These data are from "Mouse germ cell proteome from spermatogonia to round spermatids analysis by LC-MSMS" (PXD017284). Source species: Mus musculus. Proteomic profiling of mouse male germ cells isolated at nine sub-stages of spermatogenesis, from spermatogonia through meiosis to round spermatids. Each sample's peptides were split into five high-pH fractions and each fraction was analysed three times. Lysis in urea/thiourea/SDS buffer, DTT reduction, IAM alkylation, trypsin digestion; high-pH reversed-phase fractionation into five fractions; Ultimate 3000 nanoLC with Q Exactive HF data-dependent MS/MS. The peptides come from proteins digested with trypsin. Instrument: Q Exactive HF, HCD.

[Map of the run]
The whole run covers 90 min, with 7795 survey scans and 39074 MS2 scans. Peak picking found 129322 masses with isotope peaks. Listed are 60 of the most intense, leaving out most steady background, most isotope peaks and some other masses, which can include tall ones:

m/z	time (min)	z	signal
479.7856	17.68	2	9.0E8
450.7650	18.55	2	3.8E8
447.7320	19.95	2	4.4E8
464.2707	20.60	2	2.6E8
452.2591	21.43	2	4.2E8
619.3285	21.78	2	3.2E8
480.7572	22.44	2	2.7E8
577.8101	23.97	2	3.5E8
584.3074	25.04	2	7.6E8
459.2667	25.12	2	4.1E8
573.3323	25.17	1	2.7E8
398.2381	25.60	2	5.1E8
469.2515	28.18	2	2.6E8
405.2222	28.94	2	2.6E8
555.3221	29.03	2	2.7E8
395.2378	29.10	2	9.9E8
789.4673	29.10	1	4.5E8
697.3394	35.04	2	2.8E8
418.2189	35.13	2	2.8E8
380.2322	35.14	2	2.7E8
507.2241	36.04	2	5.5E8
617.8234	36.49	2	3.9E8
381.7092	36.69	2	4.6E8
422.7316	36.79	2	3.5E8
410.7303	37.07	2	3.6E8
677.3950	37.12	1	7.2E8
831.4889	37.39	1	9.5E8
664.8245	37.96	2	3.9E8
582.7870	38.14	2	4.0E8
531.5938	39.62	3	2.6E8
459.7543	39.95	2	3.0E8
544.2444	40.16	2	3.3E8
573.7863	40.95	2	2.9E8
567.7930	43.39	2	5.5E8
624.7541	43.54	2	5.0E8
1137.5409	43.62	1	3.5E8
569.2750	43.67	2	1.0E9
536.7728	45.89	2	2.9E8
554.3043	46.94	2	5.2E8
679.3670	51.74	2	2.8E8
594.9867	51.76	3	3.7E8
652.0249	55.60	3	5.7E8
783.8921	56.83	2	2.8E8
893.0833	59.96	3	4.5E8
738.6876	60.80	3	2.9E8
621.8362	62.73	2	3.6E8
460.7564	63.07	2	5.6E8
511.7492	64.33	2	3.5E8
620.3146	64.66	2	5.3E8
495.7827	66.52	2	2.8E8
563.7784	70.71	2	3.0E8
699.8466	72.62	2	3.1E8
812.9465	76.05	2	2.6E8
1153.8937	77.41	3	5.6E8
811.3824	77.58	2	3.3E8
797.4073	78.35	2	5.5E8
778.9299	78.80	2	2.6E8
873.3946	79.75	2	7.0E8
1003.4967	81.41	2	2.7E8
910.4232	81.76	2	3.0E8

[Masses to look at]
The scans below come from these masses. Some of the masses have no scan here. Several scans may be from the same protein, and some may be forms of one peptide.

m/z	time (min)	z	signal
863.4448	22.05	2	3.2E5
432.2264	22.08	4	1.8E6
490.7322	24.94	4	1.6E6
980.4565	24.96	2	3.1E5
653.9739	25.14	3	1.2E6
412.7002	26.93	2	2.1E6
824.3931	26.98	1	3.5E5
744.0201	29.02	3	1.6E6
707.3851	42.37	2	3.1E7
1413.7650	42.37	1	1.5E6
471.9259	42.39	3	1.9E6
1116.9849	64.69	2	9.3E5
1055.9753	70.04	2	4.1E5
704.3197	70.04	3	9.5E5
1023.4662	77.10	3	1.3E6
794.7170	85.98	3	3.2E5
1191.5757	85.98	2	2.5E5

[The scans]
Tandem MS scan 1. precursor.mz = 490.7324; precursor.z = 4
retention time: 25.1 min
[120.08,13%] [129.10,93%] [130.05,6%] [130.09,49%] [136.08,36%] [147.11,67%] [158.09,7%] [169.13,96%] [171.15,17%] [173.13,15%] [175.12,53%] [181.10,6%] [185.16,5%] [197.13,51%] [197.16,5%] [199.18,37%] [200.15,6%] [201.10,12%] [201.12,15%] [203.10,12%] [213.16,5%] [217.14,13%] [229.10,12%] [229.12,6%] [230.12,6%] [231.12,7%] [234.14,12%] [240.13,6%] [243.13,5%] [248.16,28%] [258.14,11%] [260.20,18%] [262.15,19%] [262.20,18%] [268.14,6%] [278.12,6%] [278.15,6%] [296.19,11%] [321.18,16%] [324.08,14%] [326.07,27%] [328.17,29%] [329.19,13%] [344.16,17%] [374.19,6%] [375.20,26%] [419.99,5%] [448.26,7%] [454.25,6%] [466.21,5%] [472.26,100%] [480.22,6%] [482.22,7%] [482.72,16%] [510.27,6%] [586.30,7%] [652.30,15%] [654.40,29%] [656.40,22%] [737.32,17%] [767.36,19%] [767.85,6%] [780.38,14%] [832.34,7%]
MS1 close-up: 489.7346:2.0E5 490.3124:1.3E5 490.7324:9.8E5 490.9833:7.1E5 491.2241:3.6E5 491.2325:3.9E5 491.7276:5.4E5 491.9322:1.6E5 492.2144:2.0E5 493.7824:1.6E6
Peptide matches:
  MPVVTEGSQNHGHNPPMK [0.99]
Protein: Histone-lysine N-methyltransferase SETDB1 (Setdb1, O88974)
Fragment matches: y4+ at 472.26, y1-H2O+ at 129.10, y1+ at 147.11, y1-NH3+ at 130.09, b3+ at 328.17, y3+ at 375.20, y14++ at 767.36, y12++ at 652.30, y7+ at 780.38, a2+ at 201.10, b2+ at 229.10, int. PVV at 296.19, y5+ at 586.30, b5-H2O+ at 510.27, y2+ at 278.15, y4-H2O+ at 454.25

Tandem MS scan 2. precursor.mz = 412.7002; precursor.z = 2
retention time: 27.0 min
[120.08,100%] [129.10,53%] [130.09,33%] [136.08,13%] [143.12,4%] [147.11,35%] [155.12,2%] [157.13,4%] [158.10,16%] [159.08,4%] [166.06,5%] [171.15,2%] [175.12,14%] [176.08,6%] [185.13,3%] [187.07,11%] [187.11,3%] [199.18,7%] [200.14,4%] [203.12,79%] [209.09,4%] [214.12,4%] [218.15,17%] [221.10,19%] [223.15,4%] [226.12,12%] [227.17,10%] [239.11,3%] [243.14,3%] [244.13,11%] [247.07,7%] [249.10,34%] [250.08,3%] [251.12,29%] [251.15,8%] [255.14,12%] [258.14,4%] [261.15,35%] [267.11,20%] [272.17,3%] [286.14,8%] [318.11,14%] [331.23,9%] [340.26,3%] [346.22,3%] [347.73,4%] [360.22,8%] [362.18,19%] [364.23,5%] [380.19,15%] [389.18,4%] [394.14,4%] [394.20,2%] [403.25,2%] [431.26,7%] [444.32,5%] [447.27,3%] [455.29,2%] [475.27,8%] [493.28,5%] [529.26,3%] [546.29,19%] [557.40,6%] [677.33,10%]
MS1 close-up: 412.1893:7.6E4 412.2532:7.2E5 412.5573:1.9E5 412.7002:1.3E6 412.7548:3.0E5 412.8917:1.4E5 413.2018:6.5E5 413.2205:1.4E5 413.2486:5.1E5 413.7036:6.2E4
Peptide matches:
  FMDAVNK [0.99]
Protein: Histone-lysine N-methyltransferase SETDB1 (Setdb1, O88974)
Fragment matches: imm(F) at 120.08, y1-H2O+ at 129.10, y1+ at 147.11, y2+ at 261.15, y1-NH3+ at 130.09, a2+ at 251.12, y5+ at 546.29, int. MDA at 318.11, y2-NH3+ at 244.13, y6+ at 677.33, y3+ at 360.22, int. DAV at 286.14, y4+ at 431.26, b3+ at 394.14, y2-H2O+ at 243.14, y5-NH3+ at 529.26

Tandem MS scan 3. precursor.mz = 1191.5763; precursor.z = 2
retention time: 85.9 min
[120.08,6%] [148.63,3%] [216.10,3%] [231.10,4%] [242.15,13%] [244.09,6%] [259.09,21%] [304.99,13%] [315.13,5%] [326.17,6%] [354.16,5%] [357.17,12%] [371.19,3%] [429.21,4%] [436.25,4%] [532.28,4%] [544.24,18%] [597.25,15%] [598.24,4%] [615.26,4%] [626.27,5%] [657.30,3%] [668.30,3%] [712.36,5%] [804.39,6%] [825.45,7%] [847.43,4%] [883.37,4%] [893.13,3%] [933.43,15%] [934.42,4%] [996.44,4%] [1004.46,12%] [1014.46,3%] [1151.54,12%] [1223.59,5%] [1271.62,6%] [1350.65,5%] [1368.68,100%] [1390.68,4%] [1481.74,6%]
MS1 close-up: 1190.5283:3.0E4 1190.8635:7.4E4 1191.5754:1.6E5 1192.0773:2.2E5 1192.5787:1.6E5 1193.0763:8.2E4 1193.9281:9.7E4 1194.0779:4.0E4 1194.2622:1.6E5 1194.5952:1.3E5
Peptide matches:
  EEIQDASQLPPSFDLFEAFAK [0.90]
Protein: Histone-lysine N-methyltransferase SMYD3 (Smyd3, Q9CWR2)
Fragment matches: y12+ at 1368.68, b2+ at 259.09, int. PPSFD at 544.24, y17-NH3++ at 933.43, b5-H2O+ at 597.25, int. IQ at 242.15, int. IQD at 357.17, y7+ at 825.45, y13+ at 1481.74, int. QD at 244.09, y11+ at 1271.62, imm(F) at 120.08, int. QDA at 315.13, y6+ at 712.36, y12-H2O+ at 1350.65, b3-H2O+ at 354.16, a2+ at 231.10, b9-H2O+ at 996.44, b5+ at 615.26, b8-H2O+ at 883.37, b5-NH3+ at 598.24, y4+ at 436.25, b6-H2O+ at 668.30, b9+ at 1014.46, int. SQ at 216.10, int. EIQ at 371.19

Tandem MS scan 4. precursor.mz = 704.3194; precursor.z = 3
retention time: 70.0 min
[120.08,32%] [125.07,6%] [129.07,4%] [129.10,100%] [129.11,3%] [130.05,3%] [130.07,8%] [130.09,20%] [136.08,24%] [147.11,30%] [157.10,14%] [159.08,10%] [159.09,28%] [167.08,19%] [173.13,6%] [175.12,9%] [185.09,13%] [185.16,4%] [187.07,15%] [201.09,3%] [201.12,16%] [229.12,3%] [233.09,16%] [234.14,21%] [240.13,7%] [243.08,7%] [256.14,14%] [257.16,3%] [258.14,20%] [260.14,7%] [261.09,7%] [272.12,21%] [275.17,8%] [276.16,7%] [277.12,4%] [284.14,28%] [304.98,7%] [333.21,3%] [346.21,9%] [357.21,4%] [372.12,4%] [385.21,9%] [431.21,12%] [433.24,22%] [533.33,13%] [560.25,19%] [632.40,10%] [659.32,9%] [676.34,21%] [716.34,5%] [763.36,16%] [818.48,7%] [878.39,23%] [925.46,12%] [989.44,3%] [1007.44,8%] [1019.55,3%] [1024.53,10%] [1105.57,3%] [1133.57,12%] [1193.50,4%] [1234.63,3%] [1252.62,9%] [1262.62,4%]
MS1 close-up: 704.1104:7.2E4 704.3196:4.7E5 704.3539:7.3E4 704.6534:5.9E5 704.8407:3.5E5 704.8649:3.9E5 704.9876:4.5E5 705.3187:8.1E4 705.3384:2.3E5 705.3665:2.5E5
Peptide matches:
  MKPWFEVGEEN[+0.9840]SGWSAQK [0.99]
Protein: General vesicular transport factor p115 (Uso1, Q9Z1Z0)
Fragment matches: y1-H2O+ at 129.10, imm(F) at 120.08, y1+ at 147.11, imm(W) at 159.09, y8+ at 878.39, y4+ at 433.24, y6+ at 676.34, y2-NH3+ at 258.14, y1-NH3+ at 130.09, int. PWFE at 560.25, y7+ at 763.36, int. PWF at 431.21, y3+ at 346.21, int. PWFEV at 659.32, y9+ at 1007.44, y2+ at 275.17, b2+ at 260.14, int. PWFEVG at 716.34, y11+ at 1193.50, y2-H2O+ at 257.16

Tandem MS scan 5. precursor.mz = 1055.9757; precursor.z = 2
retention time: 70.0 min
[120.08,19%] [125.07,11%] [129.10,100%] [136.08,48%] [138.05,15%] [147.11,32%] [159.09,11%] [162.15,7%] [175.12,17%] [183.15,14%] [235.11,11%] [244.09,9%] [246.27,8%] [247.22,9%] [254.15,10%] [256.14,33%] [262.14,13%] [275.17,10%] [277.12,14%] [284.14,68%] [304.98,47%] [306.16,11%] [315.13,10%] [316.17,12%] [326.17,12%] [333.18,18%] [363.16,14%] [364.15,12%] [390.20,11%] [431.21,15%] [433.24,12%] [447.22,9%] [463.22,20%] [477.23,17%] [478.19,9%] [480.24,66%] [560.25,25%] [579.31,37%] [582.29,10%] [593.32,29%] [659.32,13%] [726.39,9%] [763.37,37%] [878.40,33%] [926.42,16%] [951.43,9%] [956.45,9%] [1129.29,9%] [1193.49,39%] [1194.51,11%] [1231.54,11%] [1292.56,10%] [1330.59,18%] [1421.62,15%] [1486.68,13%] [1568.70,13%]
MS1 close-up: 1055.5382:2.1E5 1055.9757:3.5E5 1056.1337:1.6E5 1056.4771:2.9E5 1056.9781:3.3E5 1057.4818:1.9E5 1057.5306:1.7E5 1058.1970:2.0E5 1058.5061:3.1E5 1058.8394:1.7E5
The same neutral mass as scan 4, in a different charge state and at about the same time. Recurring here: that scan's y1+, y2+, y4+, y7+, y8+ and y11+.
Peptide matches:
  MKPWFEVGEEN[+0.9840]SGWSAQK [0.99]
Protein: General vesicular transport factor p115 (Uso1, Q9Z1Z0)
Fragment matches: y1-H2O+ at 129.10, y11+ at 1193.49, y7+ at 763.37, y8+ at 878.40, y1+ at 147.11, int. PWFE at 560.25, imm(F) at 120.08, b11-H2O+ at 1330.59, y16++ at 926.42, y13+ at 1421.62, int. PWF at 431.21, y14+ at 1568.70, y6-NH3+ at 659.32, y4+ at 433.24, imm(W) at 159.09, y12+ at 1292.56, y2+ at 275.17

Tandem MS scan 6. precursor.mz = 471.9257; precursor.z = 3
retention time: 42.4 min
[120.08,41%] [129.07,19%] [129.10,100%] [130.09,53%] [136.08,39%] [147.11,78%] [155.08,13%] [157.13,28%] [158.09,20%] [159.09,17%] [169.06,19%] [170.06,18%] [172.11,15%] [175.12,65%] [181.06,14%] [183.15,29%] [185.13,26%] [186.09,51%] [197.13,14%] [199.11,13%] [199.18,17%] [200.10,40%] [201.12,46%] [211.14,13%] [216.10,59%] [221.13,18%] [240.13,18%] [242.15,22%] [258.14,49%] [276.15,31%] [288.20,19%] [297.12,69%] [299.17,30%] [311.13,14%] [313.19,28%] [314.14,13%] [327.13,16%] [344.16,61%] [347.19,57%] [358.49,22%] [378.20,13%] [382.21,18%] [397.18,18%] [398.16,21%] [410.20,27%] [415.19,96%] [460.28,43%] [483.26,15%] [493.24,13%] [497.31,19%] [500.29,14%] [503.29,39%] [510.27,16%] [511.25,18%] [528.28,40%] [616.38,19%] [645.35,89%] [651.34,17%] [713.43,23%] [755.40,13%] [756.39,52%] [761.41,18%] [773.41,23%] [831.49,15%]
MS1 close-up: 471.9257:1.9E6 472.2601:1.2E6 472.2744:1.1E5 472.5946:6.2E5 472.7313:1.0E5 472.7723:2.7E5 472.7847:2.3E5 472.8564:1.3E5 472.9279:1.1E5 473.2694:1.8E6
Peptide matches:
  SQQALLQGQLAEK [0.99]
Protein: General vesicular transport factor p115 (Uso1, Q9Z1Z0)
Fragment matches: y1-H2O+ at 129.10, b4+ at 415.19, y6+ at 645.35, y1+ at 147.11, b3+ at 344.16, b2+ at 216.10, y3+ at 347.19, y1-NH3+ at 130.09, y7-NH3+ at 756.39, int. QG at 186.09, y2-H2O+ at 258.14, y4+ at 460.28, int. QA at 200.10, b5+ at 528.28, y2+ at 276.15, int. LQG at 299.17, int. AL-CO at 157.13, int. QAL at 313.19, int. AL at 185.13, y7+ at 773.41, int. LQ at 242.15, b4-NH3+ at 398.16, int. QG-CO at 158.09, b4-H2O+ at 397.18, b5-NH3+ at 511.25, b5-H2O+ at 510.27, b3-NH3+ at 327.13, int. QA-CO at 172.11, y7-H2O++ at 378.20, y7-H2O+ at 755.40

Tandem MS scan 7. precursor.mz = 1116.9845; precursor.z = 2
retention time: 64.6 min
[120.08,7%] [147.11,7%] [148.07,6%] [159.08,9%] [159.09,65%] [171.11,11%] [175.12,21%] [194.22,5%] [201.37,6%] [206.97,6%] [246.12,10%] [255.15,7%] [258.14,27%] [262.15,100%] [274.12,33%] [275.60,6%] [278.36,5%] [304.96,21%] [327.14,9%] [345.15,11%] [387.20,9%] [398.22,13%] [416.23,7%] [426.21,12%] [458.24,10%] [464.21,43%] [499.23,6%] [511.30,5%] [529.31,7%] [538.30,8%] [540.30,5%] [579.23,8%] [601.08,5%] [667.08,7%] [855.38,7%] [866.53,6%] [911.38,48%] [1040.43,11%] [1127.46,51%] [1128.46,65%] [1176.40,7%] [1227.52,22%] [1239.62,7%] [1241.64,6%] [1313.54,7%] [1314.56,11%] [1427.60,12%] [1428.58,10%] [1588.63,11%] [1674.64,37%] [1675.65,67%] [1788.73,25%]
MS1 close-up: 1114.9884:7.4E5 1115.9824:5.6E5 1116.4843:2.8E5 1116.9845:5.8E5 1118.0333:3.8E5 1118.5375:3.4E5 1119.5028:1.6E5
Peptide matches:
  VASWLSC[+57.0215]N[+0.9840]SVSEGGFADSDSR at M+1 [0.50]
  VASWLSC[+57.0215]NSVSEGGFADSDSR at M+2 [0.40]
Protein: Histone-lysine N-methyltransferase SETDB1 (Setdb1, O88974)
Fragment matches, taking the likeliest candidate: y2+ at 262.15, y16+ at 1675.65, imm(W) at 159.09, y11+ isotope at 1128.46, y11+ at 1127.46, y9+ at 911.38, y4+ at 464.21, int. SW at 274.12, b3+ at 258.14, y17+ at 1788.73, y1+ at 175.12, b4-H2O+ at 426.21, y10+ at 1040.43, b2+ at 171.11, int. ASW at 345.15, int. ASWL at 458.24, y14+ at 1428.58, int. SW-CO at 246.12, int. ASW-H2O at 327.14, int. SWL at 387.20, int. AS at 159.08, y5+ at 579.23, y13+ at 1313.54, imm(F) at 120.08

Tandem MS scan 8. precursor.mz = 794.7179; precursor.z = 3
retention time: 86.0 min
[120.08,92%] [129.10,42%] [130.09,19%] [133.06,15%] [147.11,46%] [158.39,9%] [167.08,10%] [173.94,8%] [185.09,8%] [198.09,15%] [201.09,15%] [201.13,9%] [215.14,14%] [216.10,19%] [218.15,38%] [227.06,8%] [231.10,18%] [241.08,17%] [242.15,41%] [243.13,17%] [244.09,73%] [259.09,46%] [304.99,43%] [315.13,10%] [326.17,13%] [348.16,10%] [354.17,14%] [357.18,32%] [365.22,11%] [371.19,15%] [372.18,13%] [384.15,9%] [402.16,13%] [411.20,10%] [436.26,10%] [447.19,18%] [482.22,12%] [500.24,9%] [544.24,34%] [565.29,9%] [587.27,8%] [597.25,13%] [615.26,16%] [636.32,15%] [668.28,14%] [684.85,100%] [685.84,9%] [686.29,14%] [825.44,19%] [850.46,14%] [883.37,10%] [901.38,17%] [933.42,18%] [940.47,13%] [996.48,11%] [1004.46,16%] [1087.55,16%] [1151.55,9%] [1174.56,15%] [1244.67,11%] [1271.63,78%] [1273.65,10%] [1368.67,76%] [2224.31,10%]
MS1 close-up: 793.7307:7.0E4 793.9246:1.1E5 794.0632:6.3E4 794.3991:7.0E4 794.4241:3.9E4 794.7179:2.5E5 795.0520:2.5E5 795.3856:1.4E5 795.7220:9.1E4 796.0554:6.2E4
The same neutral mass as scan 3, in a different charge state and at about the same time. The peaks in common include that scan's b2+, b5+, y4+, y7+, y11+ and y12+.
Peptide matches:
  EEIQDASQLPPSFDLFEAFAK [0.99]
Protein: Histone-lysine N-methyltransferase SMYD3 (Smyd3, Q9CWR2)
Fragment matches: y12++ at 684.85, imm(F) at 120.08, y11+ at 1271.63, y12+ at 1368.67, int. QD at 244.09, y1+ at 147.11, b2+ at 259.09, y1-H2O+ at 129.10, int. IQ at 242.15, y2+ at 218.15, int. PPSFD at 544.24, int. IQD at 357.18, int. SQ at 216.10, y1-NH3+ at 130.09, y7+ at 825.44, int. PSFD at 447.19, a2+ at 231.10, b8+ at 901.38, b2-H2O+ at 241.08, int. EI at 243.13, y9+ at 1087.55, b5+ at 615.26, int. SQ-H2O at 198.09, y10+ at 1174.56, y11++ at 636.32, int. EIQ at 371.19, int. EA at 201.09, b3-H2O+ at 354.17, b6-H2O+ at 668.28, int. EI-CO at 215.14, b6+ at 686.29, b5-H2O+ at 597.25, y8+ at 940.47, b3+ at 372.18, int. QDAS at 402.16, b4-H2O+ at 482.22, y3+ at 365.22, int. QDA at 315.13, int. PS-H2O at 167.08, int. FEA at 348.16, b8-H2O+ at 883.37, y4+ at 436.26, y5+ at 565.29, y2-NH3+ at 201.13, b4+ at 500.24, int. PS at 185.09, a5+ at 587.27

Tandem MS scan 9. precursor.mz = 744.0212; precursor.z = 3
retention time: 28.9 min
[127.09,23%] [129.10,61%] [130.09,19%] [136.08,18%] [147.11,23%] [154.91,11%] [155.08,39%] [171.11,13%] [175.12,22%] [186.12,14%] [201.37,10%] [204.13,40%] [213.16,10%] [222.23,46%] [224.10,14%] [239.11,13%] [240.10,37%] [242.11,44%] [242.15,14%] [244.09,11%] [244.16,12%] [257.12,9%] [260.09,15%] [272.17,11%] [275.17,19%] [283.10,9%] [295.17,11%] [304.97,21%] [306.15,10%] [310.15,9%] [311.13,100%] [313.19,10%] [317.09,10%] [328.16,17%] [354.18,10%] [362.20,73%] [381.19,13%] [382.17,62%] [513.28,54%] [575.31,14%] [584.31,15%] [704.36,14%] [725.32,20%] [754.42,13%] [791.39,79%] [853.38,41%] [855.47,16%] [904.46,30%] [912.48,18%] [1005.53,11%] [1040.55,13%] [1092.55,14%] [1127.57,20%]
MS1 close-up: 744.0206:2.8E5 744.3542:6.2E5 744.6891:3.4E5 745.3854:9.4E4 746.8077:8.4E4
Peptide matches:
  PGSVGSGHSSPTSSTLSENVSAGK [0.99]
Protein: Histone-lysine N-methyltransferase SETDB1 (Setdb1, O88974)
Fragment matches: y8+ at 791.39, y4+ at 362.20, y1-H2O+ at 129.10, b3+ at 242.11, b10+ at 853.38, y2+ at 204.13, b2+ at 155.08, y9+ at 904.46, y1+ at 147.11, a2+ at 127.09, y3+ at 275.17, y1-NH3+ at 130.09, y6+ at 575.31, y2-H2O+ at 186.12, y7+ at 704.36, b3-H2O+ at 224.10, y11+ at 1092.55, y10+ at 1005.53

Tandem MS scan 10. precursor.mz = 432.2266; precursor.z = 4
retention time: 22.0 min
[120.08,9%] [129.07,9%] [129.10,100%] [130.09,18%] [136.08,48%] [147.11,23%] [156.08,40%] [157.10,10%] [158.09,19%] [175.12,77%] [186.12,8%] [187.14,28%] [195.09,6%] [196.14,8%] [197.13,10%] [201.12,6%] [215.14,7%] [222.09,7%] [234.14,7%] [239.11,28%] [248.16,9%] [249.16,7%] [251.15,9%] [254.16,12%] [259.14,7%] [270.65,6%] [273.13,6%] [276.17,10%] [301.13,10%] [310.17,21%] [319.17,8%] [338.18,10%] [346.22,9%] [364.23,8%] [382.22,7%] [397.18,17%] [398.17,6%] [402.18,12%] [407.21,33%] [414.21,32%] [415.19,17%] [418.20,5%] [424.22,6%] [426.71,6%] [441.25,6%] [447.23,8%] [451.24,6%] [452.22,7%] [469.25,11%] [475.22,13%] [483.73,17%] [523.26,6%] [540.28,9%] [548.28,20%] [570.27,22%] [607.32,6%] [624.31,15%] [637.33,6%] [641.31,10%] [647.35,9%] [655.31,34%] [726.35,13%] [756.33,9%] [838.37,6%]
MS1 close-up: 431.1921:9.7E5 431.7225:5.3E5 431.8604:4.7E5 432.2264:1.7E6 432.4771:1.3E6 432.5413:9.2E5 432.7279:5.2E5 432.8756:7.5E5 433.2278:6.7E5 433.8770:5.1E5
Peptide matches:
  KTLEQHDNIVTHYK [0.99]
Protein: General vesicular transport factor p115 (Uso1, Q9Z1Z0)
Fragment matches: y1-H2O+ at 129.10, imm(Y) at 136.08, y1+ at 147.11, y2+ at 310.17, y4+ at 548.28, y1-NH3+ at 130.09, b8++ at 483.73, b8-NH3++ at 475.22, int. THY at 402.18, int. VTH at 338.18, y5+ at 647.35, y3+ at 447.23, b7++ at 426.71, b7-NH3++ at 418.20

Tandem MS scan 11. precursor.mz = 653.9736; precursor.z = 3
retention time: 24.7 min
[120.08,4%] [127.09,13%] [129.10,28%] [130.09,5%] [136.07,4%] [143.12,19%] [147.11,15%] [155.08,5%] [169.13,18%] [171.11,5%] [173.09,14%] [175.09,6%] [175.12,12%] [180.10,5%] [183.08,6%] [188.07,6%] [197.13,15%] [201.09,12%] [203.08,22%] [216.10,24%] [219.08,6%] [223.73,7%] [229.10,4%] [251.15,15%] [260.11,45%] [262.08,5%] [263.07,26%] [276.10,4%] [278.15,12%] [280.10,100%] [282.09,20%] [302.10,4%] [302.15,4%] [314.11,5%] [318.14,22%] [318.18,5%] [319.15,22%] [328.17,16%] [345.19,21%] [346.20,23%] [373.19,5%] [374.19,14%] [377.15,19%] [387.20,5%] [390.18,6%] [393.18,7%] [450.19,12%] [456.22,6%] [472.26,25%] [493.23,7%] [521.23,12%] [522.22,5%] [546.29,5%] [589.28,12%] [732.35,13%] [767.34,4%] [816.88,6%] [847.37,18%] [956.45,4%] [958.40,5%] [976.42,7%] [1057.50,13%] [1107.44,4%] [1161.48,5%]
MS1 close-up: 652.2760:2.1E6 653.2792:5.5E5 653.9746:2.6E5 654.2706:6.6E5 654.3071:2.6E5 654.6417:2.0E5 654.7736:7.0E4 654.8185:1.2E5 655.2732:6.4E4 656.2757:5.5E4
Same neutral mass as scan 1, in a different charge state and at about the same time. Shared peaks include that scan's b2+, b3+, y1+, y2+ and y4+.
Peptide matches:
  MPVVTEGSQNHGHNPPMK [0.90]
Protein: Histone-lysine N-methyltransferase SETDB1 (Setdb1, O88974)
Fragment matches: y1-H2O+ at 129.10, y4+ at 472.26, b3+ at 328.17, y1+ at 147.11, y2+ at 278.15, y15++ at 816.88, y1-NH3+ at 130.09, y14++ at 767.34, b2+ at 229.10

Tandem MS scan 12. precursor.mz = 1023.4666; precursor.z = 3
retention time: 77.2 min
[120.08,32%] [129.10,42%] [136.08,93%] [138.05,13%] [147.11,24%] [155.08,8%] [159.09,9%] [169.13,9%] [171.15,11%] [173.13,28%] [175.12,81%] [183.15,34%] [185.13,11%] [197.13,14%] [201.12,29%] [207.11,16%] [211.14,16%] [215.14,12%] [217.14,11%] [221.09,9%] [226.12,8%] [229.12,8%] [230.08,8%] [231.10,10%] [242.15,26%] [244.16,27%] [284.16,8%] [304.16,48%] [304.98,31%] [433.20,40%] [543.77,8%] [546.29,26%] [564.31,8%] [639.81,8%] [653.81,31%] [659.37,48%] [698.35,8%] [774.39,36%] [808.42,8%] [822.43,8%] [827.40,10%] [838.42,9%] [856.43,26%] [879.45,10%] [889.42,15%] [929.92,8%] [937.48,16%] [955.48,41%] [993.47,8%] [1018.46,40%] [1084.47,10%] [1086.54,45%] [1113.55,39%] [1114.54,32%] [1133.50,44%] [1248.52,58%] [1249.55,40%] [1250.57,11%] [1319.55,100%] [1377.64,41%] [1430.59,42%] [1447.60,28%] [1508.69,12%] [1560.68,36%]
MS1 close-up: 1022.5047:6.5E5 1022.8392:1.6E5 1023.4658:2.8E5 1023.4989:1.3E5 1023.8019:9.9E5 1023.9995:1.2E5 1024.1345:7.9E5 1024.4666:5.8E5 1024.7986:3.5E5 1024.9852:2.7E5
Peptide matches:
  VVFNHTGTVMYGAMLQADDEDDLLEER [0.99]
Protein: DDB1- and CUL4-associated factor 1 (Dcaf1, Q80TR8)
Fragment matches: y11+ at 1319.55, imm(Y) at 136.08, y1+ at 175.12, y10+ at 1248.52, y5+ at 659.37, y2+ at 304.16, b10+ at 1086.54, y9+ at 1133.50, y12-NH3+ at 1430.59, b13+ at 1377.64, b9+ at 955.48, y3+ at 433.20, y8+ at 1018.46, y13+ at 1560.68, y6+ at 774.39, imm(F) at 120.08, b12++ at 653.81, int. TV at 201.12, y12+ at 1447.60, int. TV-CO at 173.13, b8+ at 856.43, int. LQ at 242.15, y4+ at 546.29, b9-H2O+ at 937.48, y7+ at 889.42, b14+ at 1508.69, a2+ at 171.15, b8-H2O+ at 838.42, int. YG at 221.09, b6+ at 698.35, b10++ at 543.77

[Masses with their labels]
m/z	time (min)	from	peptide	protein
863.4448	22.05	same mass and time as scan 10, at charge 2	KTLEQHDNIVTHYK	Uso1
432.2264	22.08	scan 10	KTLEQHDNIVTHYK	Uso1
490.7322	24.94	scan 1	MPVVTEGSQNHGHNPPMK	Setdb1
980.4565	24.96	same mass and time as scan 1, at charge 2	MPVVTEGSQNHGHNPPMK	Setdb1
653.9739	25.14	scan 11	MPVVTEGSQNHGHNPPMK	Setdb1
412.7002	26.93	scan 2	FMDAVNK	Setdb1
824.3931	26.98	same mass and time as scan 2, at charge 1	FMDAVNK	Setdb1
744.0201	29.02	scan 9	PGSVGSGHSSPTSSTLSENVSAGK	Setdb1
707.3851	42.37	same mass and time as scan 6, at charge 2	SQQALLQGQLAEK	Uso1
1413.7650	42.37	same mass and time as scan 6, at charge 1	SQQALLQGQLAEK	Uso1
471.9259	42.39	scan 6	SQQALLQGQLAEK	Uso1
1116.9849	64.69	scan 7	VASWLSC[+57.0215]N[+0.9840]SVSEGGFADSDSR at M+1 (uncertain)	Setdb1
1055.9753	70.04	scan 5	MKPWFEVGEEN[+0.9840]SGWSAQK	Uso1
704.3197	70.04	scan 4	MKPWFEVGEEN[+0.9840]SGWSAQK	Uso1
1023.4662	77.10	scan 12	VVFNHTGTVMYGAMLQADDEDDLLEER	Dcaf1
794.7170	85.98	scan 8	EEIQDASQLPPSFDLFEAFAK	Smyd3
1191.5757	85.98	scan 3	EEIQDASQLPPSFDLFEAFAK	Smyd3

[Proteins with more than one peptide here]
- Scans 1, 2, 7, 9 and 11: 4 peptides of Histone-lysine N-methyltransferase SETDB1 (Setdb1, O88974). These scans cover residues 167-173, 495-518, 998-1018 and 1068-1085 of its 1307 residues.
- Scans 4, 5, 6 and 10: 3 peptides of General vesicular transport factor p115 (Uso1, Q9Z1Z0). These scans cover residues 259-276, 643-656 and 744-756 of its 959 residues.